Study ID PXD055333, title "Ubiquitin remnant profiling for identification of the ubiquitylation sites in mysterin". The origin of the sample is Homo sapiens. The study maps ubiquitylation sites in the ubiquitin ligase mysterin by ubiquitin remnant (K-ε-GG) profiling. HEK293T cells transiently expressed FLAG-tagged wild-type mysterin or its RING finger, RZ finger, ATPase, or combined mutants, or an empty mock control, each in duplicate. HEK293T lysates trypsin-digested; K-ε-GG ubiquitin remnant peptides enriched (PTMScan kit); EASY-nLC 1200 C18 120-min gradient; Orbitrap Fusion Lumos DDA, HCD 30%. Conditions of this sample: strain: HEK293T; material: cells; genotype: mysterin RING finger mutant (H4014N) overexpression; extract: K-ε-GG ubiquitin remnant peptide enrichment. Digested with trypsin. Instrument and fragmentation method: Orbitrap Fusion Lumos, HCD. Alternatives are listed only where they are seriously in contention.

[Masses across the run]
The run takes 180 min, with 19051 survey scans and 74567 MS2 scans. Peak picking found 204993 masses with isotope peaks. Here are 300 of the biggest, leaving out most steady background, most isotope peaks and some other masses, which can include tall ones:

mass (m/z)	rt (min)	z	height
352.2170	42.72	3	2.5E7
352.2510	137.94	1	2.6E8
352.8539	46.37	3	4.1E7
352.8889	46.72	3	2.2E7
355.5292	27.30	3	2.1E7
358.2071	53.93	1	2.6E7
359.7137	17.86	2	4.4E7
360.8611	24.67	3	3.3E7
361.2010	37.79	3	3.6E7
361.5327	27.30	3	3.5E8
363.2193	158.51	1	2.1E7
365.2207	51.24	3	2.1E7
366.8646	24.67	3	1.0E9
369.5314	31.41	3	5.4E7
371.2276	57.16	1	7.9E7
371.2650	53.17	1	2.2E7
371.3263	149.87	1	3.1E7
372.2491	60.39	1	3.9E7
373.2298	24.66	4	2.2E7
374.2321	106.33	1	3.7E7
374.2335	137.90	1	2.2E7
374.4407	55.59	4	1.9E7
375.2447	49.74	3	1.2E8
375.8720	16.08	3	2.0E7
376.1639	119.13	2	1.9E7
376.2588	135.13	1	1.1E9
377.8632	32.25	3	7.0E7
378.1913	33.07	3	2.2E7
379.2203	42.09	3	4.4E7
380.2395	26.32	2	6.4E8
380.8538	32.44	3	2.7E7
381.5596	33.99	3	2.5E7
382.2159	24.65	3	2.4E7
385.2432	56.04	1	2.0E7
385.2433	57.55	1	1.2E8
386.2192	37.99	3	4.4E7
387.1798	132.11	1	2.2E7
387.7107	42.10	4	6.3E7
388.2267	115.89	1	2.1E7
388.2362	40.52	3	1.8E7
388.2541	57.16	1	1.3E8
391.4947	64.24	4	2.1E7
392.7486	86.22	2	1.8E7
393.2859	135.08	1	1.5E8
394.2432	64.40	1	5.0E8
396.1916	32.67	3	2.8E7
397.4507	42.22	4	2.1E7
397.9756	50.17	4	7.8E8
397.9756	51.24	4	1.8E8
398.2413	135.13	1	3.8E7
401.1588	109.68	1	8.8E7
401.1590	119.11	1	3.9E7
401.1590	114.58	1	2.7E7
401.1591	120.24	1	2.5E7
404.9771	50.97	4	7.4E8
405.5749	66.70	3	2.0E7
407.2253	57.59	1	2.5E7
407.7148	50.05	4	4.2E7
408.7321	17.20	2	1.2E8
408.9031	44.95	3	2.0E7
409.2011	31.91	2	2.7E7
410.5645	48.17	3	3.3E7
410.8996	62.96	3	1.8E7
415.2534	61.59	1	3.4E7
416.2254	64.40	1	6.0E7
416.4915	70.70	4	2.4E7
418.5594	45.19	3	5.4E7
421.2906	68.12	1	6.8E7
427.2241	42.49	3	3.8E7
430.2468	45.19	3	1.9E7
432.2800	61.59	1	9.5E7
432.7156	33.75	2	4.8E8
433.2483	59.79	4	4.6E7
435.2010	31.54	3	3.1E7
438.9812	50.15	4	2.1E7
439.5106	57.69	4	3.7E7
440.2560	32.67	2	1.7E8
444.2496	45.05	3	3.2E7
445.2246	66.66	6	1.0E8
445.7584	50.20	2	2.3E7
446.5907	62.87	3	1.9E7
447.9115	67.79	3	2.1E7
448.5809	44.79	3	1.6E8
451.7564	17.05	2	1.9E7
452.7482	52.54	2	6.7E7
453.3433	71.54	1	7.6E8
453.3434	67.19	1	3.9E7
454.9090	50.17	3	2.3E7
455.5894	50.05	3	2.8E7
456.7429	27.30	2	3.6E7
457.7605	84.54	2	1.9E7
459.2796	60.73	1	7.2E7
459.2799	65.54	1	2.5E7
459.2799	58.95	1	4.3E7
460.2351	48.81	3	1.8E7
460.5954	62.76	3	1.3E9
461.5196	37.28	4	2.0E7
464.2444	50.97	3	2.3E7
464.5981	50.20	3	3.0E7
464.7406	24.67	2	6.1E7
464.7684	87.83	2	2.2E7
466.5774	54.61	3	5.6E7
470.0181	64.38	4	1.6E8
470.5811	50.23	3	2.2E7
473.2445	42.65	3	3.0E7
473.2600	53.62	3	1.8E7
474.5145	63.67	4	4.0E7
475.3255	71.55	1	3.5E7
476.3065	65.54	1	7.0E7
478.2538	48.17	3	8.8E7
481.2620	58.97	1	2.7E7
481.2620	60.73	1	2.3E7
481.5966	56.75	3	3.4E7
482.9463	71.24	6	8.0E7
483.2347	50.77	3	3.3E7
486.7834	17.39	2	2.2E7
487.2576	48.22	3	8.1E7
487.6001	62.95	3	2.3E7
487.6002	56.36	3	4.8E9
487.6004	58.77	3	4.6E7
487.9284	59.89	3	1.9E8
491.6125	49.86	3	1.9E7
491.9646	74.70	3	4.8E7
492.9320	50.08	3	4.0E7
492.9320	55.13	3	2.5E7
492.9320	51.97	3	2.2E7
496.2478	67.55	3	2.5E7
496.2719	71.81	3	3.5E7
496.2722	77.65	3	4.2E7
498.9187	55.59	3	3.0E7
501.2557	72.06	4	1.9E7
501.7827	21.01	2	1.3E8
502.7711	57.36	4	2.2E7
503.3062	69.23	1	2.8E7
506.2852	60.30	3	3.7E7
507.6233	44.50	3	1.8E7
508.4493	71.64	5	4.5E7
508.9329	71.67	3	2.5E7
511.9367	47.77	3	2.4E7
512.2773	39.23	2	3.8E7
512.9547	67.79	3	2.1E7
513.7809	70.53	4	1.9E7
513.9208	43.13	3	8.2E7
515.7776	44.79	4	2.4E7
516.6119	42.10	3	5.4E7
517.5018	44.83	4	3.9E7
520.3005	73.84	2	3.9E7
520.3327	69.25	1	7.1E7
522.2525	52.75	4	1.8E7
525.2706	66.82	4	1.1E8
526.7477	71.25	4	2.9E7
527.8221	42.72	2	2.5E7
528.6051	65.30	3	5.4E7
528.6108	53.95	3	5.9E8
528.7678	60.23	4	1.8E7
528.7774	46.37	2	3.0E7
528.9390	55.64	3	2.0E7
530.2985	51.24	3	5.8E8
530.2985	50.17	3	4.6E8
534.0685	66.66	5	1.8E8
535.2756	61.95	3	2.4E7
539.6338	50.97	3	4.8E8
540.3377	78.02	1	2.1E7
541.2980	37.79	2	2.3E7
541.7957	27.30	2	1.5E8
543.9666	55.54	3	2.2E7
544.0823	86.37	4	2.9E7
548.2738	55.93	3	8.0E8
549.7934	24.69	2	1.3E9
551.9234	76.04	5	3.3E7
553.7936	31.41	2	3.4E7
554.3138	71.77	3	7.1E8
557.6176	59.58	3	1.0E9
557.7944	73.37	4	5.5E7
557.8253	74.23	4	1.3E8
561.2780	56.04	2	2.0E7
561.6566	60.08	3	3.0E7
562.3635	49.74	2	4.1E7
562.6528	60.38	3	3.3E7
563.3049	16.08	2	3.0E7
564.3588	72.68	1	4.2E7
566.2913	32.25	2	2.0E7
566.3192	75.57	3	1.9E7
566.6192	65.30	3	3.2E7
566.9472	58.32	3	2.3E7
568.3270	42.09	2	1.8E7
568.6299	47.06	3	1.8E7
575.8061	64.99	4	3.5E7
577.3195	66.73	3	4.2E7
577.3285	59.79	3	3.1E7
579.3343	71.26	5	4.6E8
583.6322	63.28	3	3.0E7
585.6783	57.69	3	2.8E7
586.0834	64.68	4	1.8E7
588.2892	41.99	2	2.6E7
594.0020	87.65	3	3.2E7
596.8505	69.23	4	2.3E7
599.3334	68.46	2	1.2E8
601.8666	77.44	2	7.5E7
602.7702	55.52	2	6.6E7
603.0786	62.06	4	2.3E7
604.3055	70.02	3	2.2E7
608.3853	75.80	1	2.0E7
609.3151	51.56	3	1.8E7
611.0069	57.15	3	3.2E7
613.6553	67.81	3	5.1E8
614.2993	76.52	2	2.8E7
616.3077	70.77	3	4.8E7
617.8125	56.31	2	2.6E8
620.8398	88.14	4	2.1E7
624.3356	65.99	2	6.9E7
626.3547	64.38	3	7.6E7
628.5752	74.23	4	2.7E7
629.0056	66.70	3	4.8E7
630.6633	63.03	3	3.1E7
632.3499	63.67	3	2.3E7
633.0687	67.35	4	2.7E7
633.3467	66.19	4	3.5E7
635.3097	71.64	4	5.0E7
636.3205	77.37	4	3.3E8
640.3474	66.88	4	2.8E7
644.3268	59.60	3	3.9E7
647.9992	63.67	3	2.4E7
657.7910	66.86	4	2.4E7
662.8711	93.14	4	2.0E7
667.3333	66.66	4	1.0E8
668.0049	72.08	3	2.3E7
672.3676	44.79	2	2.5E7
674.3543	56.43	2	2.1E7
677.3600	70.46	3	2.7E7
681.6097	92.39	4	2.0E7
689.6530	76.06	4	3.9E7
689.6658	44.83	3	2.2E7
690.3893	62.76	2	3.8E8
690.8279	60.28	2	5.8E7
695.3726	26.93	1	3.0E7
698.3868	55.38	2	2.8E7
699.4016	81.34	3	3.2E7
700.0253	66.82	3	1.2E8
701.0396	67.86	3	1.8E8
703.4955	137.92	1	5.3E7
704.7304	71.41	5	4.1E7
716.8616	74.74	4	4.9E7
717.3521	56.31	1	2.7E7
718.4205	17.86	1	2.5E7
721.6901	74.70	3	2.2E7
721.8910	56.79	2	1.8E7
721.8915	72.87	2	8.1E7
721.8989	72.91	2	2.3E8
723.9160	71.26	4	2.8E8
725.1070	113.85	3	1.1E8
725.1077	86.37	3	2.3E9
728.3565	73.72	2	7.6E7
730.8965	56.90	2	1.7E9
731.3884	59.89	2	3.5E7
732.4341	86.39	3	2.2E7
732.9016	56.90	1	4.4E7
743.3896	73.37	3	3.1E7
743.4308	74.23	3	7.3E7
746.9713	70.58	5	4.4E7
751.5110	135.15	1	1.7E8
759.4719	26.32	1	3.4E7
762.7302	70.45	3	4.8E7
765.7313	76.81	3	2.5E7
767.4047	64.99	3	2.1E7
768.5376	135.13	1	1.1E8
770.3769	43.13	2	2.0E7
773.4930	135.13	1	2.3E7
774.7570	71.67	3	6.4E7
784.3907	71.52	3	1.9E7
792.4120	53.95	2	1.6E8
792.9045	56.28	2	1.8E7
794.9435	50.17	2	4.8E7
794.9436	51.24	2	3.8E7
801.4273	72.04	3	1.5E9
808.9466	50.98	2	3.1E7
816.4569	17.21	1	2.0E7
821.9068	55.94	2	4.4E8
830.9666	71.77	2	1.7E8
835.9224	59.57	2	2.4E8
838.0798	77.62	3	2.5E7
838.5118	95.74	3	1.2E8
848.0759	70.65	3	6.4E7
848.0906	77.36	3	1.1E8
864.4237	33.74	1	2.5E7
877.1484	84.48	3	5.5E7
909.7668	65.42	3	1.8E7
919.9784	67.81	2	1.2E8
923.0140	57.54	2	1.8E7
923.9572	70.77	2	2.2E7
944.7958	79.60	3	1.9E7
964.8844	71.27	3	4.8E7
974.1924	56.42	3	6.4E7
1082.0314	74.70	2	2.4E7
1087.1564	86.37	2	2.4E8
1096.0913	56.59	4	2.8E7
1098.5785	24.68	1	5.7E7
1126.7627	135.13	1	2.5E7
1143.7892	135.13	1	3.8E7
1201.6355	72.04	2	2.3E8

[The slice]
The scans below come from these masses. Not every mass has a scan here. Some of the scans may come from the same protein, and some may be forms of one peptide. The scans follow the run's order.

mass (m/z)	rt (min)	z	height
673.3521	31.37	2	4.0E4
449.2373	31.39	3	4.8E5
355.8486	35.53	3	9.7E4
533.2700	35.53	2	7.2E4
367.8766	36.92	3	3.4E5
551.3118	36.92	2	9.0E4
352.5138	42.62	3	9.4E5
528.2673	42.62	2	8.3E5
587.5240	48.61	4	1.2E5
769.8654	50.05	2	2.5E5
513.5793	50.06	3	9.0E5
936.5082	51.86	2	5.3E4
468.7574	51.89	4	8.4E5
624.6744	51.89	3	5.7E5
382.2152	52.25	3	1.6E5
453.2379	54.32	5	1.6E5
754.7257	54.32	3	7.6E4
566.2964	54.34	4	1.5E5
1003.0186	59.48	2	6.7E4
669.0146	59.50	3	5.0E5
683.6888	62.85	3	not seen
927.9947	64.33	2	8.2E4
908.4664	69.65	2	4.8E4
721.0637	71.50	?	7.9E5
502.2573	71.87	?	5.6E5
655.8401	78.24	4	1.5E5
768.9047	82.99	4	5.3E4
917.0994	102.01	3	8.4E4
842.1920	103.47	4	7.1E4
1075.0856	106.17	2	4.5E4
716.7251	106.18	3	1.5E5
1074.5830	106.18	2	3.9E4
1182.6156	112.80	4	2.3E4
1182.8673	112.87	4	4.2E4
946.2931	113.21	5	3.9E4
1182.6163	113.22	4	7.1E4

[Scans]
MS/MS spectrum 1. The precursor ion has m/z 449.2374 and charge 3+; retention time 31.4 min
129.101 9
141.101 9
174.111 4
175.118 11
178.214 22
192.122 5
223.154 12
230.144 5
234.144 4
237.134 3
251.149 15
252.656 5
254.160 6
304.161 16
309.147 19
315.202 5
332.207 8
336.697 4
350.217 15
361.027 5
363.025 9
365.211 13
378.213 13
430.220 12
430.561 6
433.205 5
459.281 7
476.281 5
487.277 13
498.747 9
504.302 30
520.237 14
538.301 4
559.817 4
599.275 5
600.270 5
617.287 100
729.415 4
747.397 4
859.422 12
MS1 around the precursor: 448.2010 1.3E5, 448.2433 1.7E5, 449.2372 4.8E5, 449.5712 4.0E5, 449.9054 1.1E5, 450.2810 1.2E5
Ion assignments: y1 = 175.118; y2 = 304.161; y3 = 433.205; y4 = 520.237; y5 = 617.287; y5 2+ = 309.147; y6 = 859.422; y6 2+ = 430.220; y7 2+ = 498.747; b2 = 251.149; b3 = 350.217; b4 = 487.277; b5 = 729.415; b5 2+ = 365.211; y5-H2O = 599.275; y5-NH3 = 600.270; b3-H2O = 332.207; a2 = 223.154; a4 = 459.281; internal VH = 237.134
Top candidate: HLVHK(gg)PSEER
Confidence: very high, 99%
From: Ribonucleoside-diphosphate reductase subunit M2 (RRM2, P31350)

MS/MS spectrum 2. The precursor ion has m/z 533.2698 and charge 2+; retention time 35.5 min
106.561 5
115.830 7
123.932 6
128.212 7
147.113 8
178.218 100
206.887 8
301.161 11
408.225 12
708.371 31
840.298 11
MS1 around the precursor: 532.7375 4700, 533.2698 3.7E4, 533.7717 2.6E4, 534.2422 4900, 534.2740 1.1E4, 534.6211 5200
Ion assignments: y1 = 147.113; y3 = 408.225; y6 = 708.371
Top candidate: DK(gg)NSVNFK
Confidence: high, 90%
From: X-ray repair cross-complementing protein 6 (XRCC6, P12956)

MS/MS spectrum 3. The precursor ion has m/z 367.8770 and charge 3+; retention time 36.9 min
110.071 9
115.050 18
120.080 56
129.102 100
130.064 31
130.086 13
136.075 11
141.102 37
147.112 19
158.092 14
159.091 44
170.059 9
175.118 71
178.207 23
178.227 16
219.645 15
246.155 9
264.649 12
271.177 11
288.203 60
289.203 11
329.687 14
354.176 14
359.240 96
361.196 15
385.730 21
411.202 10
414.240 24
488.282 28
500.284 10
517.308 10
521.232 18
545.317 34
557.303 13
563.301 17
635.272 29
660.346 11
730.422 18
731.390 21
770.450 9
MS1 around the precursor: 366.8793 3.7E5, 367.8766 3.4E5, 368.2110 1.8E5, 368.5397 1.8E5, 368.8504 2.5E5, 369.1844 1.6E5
Ion assignments: y1 = 175.118; y2 = 288.203; y3 = 359.240; y4 = 545.317; y5 = 660.346; y6 = 731.390; b4 = 557.303; y1-NH3 = 158.092; y2-NH3 = 271.177; y4-NH3 2+ = 264.649; W immonium = 159.091
Top candidate: KK(gg)ADWALR
Confidence: high, 90%
Also possible: K(gg)KADWALR (very low, 10%)
The site of the modification is ambiguous.
From: Ribonucleoside-diphosphate reductase subunit M2 (RRM2, P31350) (or a close relative)

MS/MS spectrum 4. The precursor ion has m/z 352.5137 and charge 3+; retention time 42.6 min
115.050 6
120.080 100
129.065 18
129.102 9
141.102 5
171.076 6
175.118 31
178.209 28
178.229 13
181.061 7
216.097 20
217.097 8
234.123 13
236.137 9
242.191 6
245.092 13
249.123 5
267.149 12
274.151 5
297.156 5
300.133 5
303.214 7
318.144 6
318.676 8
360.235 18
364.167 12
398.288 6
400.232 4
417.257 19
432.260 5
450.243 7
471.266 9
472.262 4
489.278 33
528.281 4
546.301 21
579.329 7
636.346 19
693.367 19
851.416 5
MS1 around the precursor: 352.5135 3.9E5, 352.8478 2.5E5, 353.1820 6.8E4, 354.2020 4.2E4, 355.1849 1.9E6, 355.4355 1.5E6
Ion assignments: y1 = 175.118; y2 = 417.257; y3 = 546.301; y4 = 693.367; b2 = 216.097; y2-NH3 = 400.232; F immonium = 120.080
Top candidate: TNFFEK(gg)R
Confidence: very high, 99%
From: Ribonucleoside-diphosphate reductase subunit M2 (RRM2, P31350) (or a close relative)

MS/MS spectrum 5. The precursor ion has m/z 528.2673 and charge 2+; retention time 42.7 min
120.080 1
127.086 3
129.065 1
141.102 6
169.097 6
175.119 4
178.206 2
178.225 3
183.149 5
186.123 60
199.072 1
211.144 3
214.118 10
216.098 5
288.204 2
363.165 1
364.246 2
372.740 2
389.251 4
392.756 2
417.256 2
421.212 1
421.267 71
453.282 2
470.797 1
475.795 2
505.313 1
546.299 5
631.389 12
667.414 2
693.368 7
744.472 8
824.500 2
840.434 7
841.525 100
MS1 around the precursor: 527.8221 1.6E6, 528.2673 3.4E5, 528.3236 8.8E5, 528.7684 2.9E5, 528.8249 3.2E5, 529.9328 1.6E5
Same neutral mass as scan 4, in a different charge state and at about the same time. Shared peaks include scan 4's b2, y1, y2, y3 and y4.
Ion assignments: y1 = 175.119; y2 = 417.256; y3 = 546.299; y4 = 693.368; y5 = 840.434; b2 = 216.098; b3 = 363.165; b2-NH3 = 199.072; F immonium = 120.080
Top candidate: TNFFEK(gg)R
Confidence: high, 90%
From: Ribonucleoside-diphosphate reductase subunit M2 (RRM2, P31350) (or a close relative)

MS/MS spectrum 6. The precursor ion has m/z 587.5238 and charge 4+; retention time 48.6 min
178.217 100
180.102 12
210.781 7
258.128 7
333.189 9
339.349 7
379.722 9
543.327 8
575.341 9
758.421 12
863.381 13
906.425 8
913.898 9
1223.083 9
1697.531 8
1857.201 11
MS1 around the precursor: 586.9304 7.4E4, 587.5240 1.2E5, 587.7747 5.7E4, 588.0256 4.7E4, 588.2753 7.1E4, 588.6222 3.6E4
Ion assignments: y3 = 333.189; y15 2+ = 863.381; y16 2+ = 913.898
Top candidate: IM(ox)LFTNEDNPHGNDSAK(gg)ASR
Confidence: low, 60%
From: X-ray repair cross-complementing protein 6 (XRCC6, P12956), if the peptide is right

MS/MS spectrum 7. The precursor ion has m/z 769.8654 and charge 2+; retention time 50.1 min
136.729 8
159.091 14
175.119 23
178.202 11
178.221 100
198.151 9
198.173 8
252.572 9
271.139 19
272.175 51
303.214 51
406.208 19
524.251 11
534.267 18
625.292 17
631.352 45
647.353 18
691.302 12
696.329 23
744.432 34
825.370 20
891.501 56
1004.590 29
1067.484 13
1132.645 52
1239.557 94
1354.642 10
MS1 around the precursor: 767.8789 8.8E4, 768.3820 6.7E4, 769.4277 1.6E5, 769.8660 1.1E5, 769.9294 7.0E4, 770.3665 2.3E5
Ion assignments: y1 = 175.119; y4 = 524.251; y5 = 625.292; y6 = 696.329; y7 = 825.370; y10 = 1239.557; a2 = 272.175; W immonium = 159.091
Top candidate: WIGDK(gg)EATYGER
Confidence: very high, 99%
From: Ribonucleoside-diphosphate reductase subunit M2 (RRM2, P31350)

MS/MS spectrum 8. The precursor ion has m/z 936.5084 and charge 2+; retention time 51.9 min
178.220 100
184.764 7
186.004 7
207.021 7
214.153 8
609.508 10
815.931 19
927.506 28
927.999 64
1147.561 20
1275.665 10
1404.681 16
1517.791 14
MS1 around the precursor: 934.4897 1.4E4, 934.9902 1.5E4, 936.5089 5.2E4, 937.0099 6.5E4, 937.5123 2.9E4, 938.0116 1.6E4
Ion assignments: y8 = 1147.561; y9 = 1275.665; y10 = 1404.681; y11 = 1517.791; y12 2+ = 815.931; a2 = 214.153; precursor-H2O 2+ = 927.506; precursor-NH3 2+ = 927.999
Top candidate: QIILEKEETEELK(gg)R
Confidence: high, 85%
From: X-ray repair cross-complementing protein 6 (XRCC6, P12956)

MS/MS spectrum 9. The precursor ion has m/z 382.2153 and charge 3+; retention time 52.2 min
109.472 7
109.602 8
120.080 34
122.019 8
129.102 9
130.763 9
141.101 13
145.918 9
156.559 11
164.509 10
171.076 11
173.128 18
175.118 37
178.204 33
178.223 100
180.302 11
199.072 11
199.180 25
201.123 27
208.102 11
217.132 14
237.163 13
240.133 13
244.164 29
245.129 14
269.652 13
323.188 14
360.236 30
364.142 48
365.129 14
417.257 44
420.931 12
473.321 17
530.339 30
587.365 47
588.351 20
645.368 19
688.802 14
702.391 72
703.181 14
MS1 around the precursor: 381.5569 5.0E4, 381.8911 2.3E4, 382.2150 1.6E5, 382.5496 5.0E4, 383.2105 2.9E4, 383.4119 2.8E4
Ion assignments: y1 = 175.118; y2 = 417.257; y3 = 530.339; y4 = 587.365; y5 = 702.391; b2-H2O = 199.072
Top candidate: ESLIDGIK(gg)R
Confidence: low, 50%
Also possible: ESILDGLK(gg)R (low, 50%)
The sequence fits with Ile and with Leu.
From: Adenosylhomocysteinase (AHCY, P23526) (or a close relative)

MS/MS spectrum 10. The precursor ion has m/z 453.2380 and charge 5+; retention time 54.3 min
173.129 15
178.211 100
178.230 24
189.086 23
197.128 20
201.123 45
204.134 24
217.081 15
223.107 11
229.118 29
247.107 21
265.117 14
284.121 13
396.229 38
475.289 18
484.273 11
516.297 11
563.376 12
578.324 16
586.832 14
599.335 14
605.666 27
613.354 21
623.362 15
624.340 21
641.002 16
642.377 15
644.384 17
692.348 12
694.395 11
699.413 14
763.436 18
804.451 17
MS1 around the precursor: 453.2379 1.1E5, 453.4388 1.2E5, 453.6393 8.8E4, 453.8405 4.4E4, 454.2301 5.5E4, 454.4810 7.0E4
Ion assignments: y2 = 204.134; y5 = 475.289; y7 = 804.451; y10 2+ = 578.324; y11 2+ = 642.377; y13 2+ = 763.436; y16 3+ = 624.340; b2 = 229.118; y6-H2O = 699.413; a2 = 201.123
Top candidate: VEYSEEELKTHISK(gg)GTLGK
Confidence: high, 85%
From: X-ray repair cross-complementing protein 6 (XRCC6, P12956)

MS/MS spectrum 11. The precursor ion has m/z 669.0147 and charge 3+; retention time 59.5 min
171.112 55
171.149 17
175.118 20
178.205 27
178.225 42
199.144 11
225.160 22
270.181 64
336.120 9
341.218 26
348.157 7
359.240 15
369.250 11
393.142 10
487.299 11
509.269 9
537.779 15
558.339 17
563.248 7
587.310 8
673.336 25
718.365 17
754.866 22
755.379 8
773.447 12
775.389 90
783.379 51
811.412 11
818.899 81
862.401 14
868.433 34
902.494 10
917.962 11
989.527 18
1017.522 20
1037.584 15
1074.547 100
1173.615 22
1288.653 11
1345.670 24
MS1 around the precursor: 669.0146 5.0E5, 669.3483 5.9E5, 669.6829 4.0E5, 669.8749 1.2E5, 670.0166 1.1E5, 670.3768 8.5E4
Ion assignments: y1 = 175.118; y3 = 359.240; y4 = 487.299; y5 = 558.339; y6 = 718.365; y7 = 775.389; y8 = 1017.522; y8 2+ = 509.269; y9 = 1074.547; y9 2+ = 537.779; y10 = 1173.615; y10 2+ = 587.310; y11 = 1288.653; y12 = 1345.670; y12 2+ = 673.336; y13 2+ = 754.866; y14 2+ = 783.379; y15 2+ = 818.899; y16 2+ = 868.433; y17 2+ = 917.962; b2 = 171.112; b3 = 270.181; b4 = 369.250; internal VV-CO = 171.149; internal VV = 199.144; internal YGD = 336.120; internal AVVA = 341.218; internal GYGD = 393.142
Top candidate: VAVVAGYGDVGK(gg)GC(cam)AQALR
Confidence: very high, 99%
From: Adenosylhomocysteinase (AHCY, P23526)

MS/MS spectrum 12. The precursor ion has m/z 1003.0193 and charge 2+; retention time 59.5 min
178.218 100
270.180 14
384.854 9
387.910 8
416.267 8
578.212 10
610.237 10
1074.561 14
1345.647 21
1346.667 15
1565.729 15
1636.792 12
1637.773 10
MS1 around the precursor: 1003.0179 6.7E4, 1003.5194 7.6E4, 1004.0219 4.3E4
The same neutral mass as scan 11, at another charge and at about the same time. Recurring here: scan 11's b3, y9 and y12.
Ion assignments: y9 = 1074.561; y12 = 1345.647; y14 = 1565.729; y15 = 1636.792; b3 = 270.180
Top candidate: VAVVAGYGDVGK(gg)GC(cam)AQALR
Confidence: high, 90%
From: Adenosylhomocysteinase (AHCY, P23526)

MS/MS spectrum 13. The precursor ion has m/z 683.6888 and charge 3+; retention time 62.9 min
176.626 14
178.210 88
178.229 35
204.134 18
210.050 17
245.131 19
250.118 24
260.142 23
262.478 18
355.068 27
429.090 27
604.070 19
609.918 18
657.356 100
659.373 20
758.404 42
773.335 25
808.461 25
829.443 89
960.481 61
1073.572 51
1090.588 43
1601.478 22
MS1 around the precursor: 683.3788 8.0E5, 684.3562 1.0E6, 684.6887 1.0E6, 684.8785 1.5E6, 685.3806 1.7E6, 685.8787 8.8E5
Ion assignments: y2 = 204.134; y6 = 657.356; y7 = 758.404; y8 = 829.443; y9 = 960.481; y10 = 1073.572; b2 = 260.142; internal IM = 245.131
Top candidate: KMPFTEK(gg)IMATPEQVGK
Confidence: moderate, 80%
Also possible: K(gg)MPFTEKIMATPEQVGK (very low, 10%)
The site of the modification is ambiguous.
From: X-ray repair cross-complementing protein 6 (XRCC6, P12956)

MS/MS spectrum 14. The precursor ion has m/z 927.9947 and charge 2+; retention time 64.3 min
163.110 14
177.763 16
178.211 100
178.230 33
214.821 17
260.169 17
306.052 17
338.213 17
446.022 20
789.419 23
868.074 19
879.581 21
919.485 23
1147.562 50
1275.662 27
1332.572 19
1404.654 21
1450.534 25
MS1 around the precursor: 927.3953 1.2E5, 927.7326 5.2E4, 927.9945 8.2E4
Ion assignments: y8 = 1147.562; y9 = 1275.662; b3 = 338.213; precursor-NH3 2+ = 919.485
Top candidate: (pyro)-QIILEKEETEELK(gg)R
Confidence: low, 55%
From: X-ray repair cross-complementing protein 6 (XRCC6, P12956), if the peptide is right

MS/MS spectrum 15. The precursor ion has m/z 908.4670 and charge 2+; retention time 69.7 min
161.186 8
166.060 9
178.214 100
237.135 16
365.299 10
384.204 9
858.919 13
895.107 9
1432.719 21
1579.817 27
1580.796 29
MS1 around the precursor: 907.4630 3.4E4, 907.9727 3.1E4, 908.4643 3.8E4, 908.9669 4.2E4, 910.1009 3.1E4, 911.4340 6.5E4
Ion assignments: y11 = 1432.719; y12 = 1579.817; y13 2+ = 858.919; b2 = 237.135; b3 = 384.204
Top candidate: VHFEESSK(gg)LEDLLR
Confidence: low, 60%
From: X-ray repair cross-complementing protein 6 (XRCC6, P12956), if the peptide is right

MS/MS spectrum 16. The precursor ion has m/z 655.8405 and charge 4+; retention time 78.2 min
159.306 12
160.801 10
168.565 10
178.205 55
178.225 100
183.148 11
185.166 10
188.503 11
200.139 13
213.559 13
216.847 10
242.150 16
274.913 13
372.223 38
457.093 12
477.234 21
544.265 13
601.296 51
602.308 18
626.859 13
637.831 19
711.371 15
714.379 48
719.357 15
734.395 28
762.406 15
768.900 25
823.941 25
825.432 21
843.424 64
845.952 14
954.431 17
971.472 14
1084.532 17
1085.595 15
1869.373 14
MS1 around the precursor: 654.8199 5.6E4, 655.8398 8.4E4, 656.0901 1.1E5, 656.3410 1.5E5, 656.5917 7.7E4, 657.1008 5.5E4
Ion assignments: y4 = 372.223; y6 = 601.296; y7 = 714.379; y8 = 843.424; y9 = 971.472; b5 = 544.265; b10 2+ = 637.831; b11 2+ = 719.357; b12 2+ = 768.900; b13 2+ = 825.432; y2-H2O = 200.139; y9-H2O 2+ = 477.234; internal LQ = 242.150
Top candidate: DKNSVNFK(gg)NIYVLQELDNPGAK
Confidence: moderate, 70%
Also possible: DK(gg)NSVNFKNIYVLQELDNPGAK (very low, 20%)
The site of the modification is ambiguous.
From: X-ray repair cross-complementing protein 6 (XRCC6, P12956)

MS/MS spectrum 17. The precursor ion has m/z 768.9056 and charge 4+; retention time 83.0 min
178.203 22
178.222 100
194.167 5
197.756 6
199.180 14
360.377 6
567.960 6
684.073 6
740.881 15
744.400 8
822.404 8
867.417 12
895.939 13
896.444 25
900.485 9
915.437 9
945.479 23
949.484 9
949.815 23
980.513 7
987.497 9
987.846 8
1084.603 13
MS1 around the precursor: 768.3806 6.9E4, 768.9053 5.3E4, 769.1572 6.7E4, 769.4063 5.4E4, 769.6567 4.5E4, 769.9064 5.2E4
Ion assignments: y12 2+ = 740.881; y13 2+ = 822.404; y14 2+ = 895.939; y15 2+ = 945.479; y24 3+ = 949.484; b8 = 900.485; b10 = 1084.603; a2 = 199.180; y14 2+ iso1 = 896.444; y24 3+ iso1 = 949.815
Top candidate: IISSDRDLLAVVFYGTEK(gg)DKNSVNFK
Confidence: low, 45%
Also possible: IISSDRDLLAVVFYGTEKDK(gg)NSVNFK (low, 40%)
The site of the modification is ambiguous.
From: X-ray repair cross-complementing protein 6 (XRCC6, P12956)

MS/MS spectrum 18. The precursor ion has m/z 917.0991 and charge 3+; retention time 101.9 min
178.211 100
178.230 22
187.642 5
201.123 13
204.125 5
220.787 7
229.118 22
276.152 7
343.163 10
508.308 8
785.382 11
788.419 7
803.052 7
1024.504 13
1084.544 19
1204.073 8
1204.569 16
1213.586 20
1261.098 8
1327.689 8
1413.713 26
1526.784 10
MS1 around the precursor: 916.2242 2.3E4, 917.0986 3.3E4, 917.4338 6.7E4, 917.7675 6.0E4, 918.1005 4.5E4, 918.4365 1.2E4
Ion assignments: y2 = 276.152; y6 = 785.382; y8 = 1084.544; y9 = 1213.586; y11 = 1413.713; y12 = 1526.784; y16 2+ = 1024.504; y19 2+ = 1204.073; y19 3+ = 803.052; y20 2+ = 1261.098; b2 = 229.118; b3 = 343.163; a2 = 201.123; y19 2+ iso1 = 1204.569
Top candidate: VENPFDFMENISLEGK(gg)TNFFEK
Confidence: high, 90%
From: Ribonucleoside-diphosphate reductase subunit M2 (RRM2, P31350)

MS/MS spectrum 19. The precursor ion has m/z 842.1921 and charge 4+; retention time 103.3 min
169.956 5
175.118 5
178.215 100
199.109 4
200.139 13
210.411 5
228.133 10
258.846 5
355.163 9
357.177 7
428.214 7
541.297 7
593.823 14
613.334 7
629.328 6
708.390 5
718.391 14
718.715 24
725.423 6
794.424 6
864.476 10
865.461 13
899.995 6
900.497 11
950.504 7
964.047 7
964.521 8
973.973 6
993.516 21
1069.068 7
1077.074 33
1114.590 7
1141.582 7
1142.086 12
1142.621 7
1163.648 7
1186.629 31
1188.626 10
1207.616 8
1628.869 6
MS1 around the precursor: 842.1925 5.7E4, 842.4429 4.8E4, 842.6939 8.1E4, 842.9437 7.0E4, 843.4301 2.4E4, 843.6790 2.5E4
Ion assignments: y1 = 175.118; y9 = 1186.629; y9 2+ = 593.823; y13 = 1628.869; y14 2+ = 864.476; y15 2+ = 899.995; y18 2+ = 1077.074; y18 3+ = 718.391; y19 2+ = 1141.582; b2 = 228.133; b3 = 357.177; b4 = 428.214; b5 = 541.297; b7 = 725.423; b7-NH3 = 708.390; a2 = 200.139; internal PEQ = 355.163; y15 2+ iso1 = 900.497; y19 2+ iso1 = 1142.086
Top candidate: NLEALALDLMEPEQAVDLTLPK(gg)VEAMNKR
Confidence: low, 45%
Also possible: NLEALALDLMEPEQAVDLTLPKVEAMNK(gg)R (low, 40%)
The site of the modification is ambiguous.
From: X-ray repair cross-complementing protein 6 (XRCC6, P12956)

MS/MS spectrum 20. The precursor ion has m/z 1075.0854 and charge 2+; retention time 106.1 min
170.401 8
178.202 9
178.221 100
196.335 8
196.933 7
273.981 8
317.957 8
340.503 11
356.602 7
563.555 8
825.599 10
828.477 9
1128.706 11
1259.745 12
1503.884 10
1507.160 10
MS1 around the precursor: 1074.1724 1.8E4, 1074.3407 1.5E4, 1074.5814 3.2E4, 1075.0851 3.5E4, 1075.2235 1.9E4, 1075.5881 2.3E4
Ion assignments: y9 = 1128.706; y10 = 1259.745; y12 = 1503.884
Top candidate: FDDPGLMLMGFK(gg)PLVLLK as its M+1 isotope
Confidence: very low, 30%
Also possible: FDDPGLMLMGFKPLVLLK(gg) as its M+1 isotope (very low, 30%)
The site of the modification is ambiguous.
From: X-ray repair cross-complementing protein 6 (XRCC6, P12956), if the peptide is right

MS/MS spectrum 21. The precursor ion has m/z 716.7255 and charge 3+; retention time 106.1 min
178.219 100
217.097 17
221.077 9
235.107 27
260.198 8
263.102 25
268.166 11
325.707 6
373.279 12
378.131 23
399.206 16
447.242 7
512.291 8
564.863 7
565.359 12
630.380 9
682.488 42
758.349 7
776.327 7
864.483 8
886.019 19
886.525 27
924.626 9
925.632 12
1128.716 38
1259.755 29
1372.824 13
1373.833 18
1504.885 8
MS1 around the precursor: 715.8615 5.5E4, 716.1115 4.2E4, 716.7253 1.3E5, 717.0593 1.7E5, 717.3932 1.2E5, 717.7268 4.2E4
Ion assignments: y2 = 260.198; y3 = 373.279; y6 = 682.488; y7 = 924.626; y9 = 1128.716; y9 2+ = 564.863; y10 = 1259.755; y10 2+ = 630.380; y11 = 1372.824; y15 2+ = 886.019; b2 = 263.102; b3 = 378.131; b7 = 776.327; a2 = 235.107; internal PGL = 268.166; internal PGLM = 399.206; internal PGLML = 512.291; y15 2+ iso1 = 886.525; y11 iso1 = 1373.833
Top candidate: FDDPGLMLMGFK(gg)PLVLLK
Confidence: very high, 99%
From: X-ray repair cross-complementing protein 6 (XRCC6, P12956)

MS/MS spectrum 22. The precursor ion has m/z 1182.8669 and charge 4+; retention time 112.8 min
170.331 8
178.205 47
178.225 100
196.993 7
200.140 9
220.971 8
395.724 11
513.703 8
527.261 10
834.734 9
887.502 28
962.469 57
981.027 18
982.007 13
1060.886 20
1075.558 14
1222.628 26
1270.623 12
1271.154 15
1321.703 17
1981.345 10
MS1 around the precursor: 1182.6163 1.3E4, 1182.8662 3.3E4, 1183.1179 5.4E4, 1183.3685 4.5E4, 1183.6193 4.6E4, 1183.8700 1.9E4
Ion assignments: y7 = 962.469; y8 = 1075.558; y9 = 1222.628; y10 = 1321.703; y16 2+ = 981.027; a2 = 200.140; internal PPGFQ = 527.261
Top candidate: NIPPYFVALVPQEEELDDQKIQVTPPGFQLVFLPFADDK(gg)R as its M+1 isotope
Confidence: low, 60%
From: X-ray repair cross-complementing protein 6 (XRCC6, P12956), if the peptide is right

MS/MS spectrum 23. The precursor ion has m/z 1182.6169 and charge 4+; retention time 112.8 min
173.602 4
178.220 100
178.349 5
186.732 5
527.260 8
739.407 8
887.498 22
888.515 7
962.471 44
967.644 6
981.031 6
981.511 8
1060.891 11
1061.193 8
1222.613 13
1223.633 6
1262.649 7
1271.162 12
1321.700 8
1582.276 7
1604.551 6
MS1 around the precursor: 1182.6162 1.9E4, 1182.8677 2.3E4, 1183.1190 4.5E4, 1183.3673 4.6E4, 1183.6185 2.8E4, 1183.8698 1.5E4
Ion assignments: y7 = 962.471; y9 = 1222.613; y10 = 1321.700; y16 2+ = 981.031; internal PPGFQ = 527.260
Top candidate: NIPPYFVALVPQEEELDDQKIQVTPPGFQLVFLPFADDK(gg)R
Confidence: low, 60%
From: X-ray repair cross-complementing protein 6 (XRCC6, P12956), if the peptide is right

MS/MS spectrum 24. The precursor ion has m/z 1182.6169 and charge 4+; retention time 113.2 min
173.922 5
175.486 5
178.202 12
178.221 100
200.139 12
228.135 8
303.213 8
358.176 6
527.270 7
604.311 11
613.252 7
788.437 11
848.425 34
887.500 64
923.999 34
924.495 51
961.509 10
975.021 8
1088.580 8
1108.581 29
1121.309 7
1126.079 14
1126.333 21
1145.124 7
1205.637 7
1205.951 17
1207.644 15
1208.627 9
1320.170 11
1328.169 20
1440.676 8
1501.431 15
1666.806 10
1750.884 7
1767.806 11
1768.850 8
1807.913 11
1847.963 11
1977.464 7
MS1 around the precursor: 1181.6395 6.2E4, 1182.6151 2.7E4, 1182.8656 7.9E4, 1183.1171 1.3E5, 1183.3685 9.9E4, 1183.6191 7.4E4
Ion assignments: y2 = 303.213; y5 = 604.311; y7 = 848.425; y8 = 961.509; y9 = 1108.581; y10 = 1207.644; y16 2+ = 923.999; b2 = 228.135; y31-H2O 2+ = 1847.963; a2 = 200.139; internal PPY = 358.176; y16 2+ iso1 = 924.495
Top candidate: NIPPYFVALVPQEEELDDQK(gg)IQVTPPGFQLVFLPFADDKR
Confidence: low, 60%
From: X-ray repair cross-complementing protein 6 (XRCC6, P12956), if the peptide is right

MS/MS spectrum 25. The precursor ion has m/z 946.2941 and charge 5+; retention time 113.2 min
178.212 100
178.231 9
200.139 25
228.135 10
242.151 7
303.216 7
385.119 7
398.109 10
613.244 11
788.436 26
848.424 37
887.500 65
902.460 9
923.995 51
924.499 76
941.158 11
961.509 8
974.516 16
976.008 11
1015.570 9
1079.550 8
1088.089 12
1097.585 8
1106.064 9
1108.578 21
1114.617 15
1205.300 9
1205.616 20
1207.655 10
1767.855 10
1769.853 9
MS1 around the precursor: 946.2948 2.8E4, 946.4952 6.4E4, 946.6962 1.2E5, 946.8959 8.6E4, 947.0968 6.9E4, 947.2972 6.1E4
Ion assignments: y2 = 303.216; y7 = 848.424; y8 = 961.509; y9 = 1108.578; y10 = 1207.655; y16 2+ = 923.995; y17 2+ = 974.516; y19 2+ = 1088.089; y30 3+ = 1205.300; b2 = 228.135; b8 = 902.460; b9 = 1015.570; b10 = 1114.617; y19-NH3 2+ = 1079.550; b10-NH3 = 1097.585; a2 = 200.139; internal IQ = 242.151; internal PQEEE = 613.244; y16 2+ iso1 = 924.499
Top candidate: NIPPYFVALVPQEEELDDQK(gg)IQVTPPGFQLVFLPFADDKR
Confidence: high, 90%
From: X-ray repair cross-complementing protein 6 (XRCC6, P12956)

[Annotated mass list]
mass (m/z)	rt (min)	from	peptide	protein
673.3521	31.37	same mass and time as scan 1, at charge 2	HLVHK(gg)PSEER	RRM2
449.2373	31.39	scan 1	HLVHK(gg)PSEER	RRM2
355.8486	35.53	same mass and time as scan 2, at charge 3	DK(gg)NSVNFK	XRCC6
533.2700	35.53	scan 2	DK(gg)NSVNFK	XRCC6
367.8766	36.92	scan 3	KK(gg)ADWALR (site uncertain)	RRM2 (or a close relative)
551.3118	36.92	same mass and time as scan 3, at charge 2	KK(gg)ADWALR (site uncertain)	RRM2 (or a close relative)
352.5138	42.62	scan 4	TNFFEK(gg)R	RRM2 (or a close relative)
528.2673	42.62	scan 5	TNFFEK(gg)R	RRM2 (or a close relative)
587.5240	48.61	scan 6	IM(ox)LFTNEDNPHGNDSAK(gg)ASR (uncertain)	XRCC6, if the peptide is right
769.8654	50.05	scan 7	WIGDK(gg)EATYGER	RRM2
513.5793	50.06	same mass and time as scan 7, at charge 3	WIGDK(gg)EATYGER	RRM2
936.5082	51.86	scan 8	QIILEKEETEELK(gg)R	XRCC6
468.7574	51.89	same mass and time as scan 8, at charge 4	QIILEKEETEELK(gg)R	XRCC6
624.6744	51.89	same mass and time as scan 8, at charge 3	QIILEKEETEELK(gg)R	XRCC6
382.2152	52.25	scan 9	ESLIDGIK(gg)R (I or L uncertain)	AHCY (or a close relative)
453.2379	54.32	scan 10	VEYSEEELKTHISK(gg)GTLGK	XRCC6
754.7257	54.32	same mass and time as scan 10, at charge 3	VEYSEEELKTHISK(gg)GTLGK	XRCC6
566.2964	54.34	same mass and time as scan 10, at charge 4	VEYSEEELKTHISK(gg)GTLGK	XRCC6
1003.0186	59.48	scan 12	VAVVAGYGDVGK(gg)GC(cam)AQALR	AHCY
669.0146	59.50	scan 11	VAVVAGYGDVGK(gg)GC(cam)AQALR	AHCY
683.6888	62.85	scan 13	KMPFTEK(gg)IMATPEQVGK (site uncertain)	XRCC6
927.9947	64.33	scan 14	(pyro)-QIILEKEETEELK(gg)R (uncertain)	XRCC6, if the peptide is right
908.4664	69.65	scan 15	VHFEESSK(gg)LEDLLR (uncertain)	XRCC6, if the peptide is right
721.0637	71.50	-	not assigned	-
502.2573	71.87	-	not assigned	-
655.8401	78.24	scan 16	DKNSVNFK(gg)NIYVLQELDNPGAK (site uncertain)	XRCC6
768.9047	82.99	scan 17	IISSDRDLLAVVFYGTEK(gg)DKNSVNFK (site uncertain)	XRCC6
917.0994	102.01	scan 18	VENPFDFMENISLEGK(gg)TNFFEK	RRM2
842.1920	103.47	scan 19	NLEALALDLMEPEQAVDLTLPK(gg)VEAMNKR (site uncertain)	XRCC6
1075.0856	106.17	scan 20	FDDPGLMLMGFK(gg)PLVLLK as its M+1 isotope (only a guess)	XRCC6, if the peptide is right
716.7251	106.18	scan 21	FDDPGLMLMGFK(gg)PLVLLK	XRCC6
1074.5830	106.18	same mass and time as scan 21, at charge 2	FDDPGLMLMGFK(gg)PLVLLK	XRCC6
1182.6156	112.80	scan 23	NIPPYFVALVPQEEELDDQKIQVTPPGFQLVFLPFADDK(gg)R (uncertain)	XRCC6, if the peptide is right
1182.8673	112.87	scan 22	NIPPYFVALVPQEEELDDQKIQVTPPGFQLVFLPFADDK(gg)R as its M+1 isotope (uncertain)	XRCC6, if the peptide is right
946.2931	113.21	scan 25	NIPPYFVALVPQEEELDDQK(gg)IQVTPPGFQLVFLPFADDKR	XRCC6
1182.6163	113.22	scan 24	NIPPYFVALVPQEEELDDQK(gg)IQVTPPGFQLVFLPFADDKR (uncertain)	XRCC6, if the peptide is right

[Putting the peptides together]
- Scans 1, 3, 4, 5, 7 and 18: 5 peptides of Ribonucleoside-diphosphate reductase subunit M2 (RRM2, P31350). These scans cover residues 205-224, 279-288 and 343-365 of its 389 residues. 2 of the peptides could also come from a close relative.
- Scans 2, 8, 10, 13, 16, 17, 19, 21 and 25: 9 peptides of X-ray repair cross-complementing protein 6 (XRCC6, P12956). These scans cover residues 75-114, 326-357, 405-461, 489-517 and 557-575 of its 609 residues. Scans 6, 14, 15, 20, 22, 23 and 24 may belong here too.
- Scans 9, 11 and 12: 2 peptides of Adenosylhomocysteinase (AHCY, P23526). These scans cover residues 197-205 and 215-233 of its 432 residues. 1 of the peptides could also come from a close relative.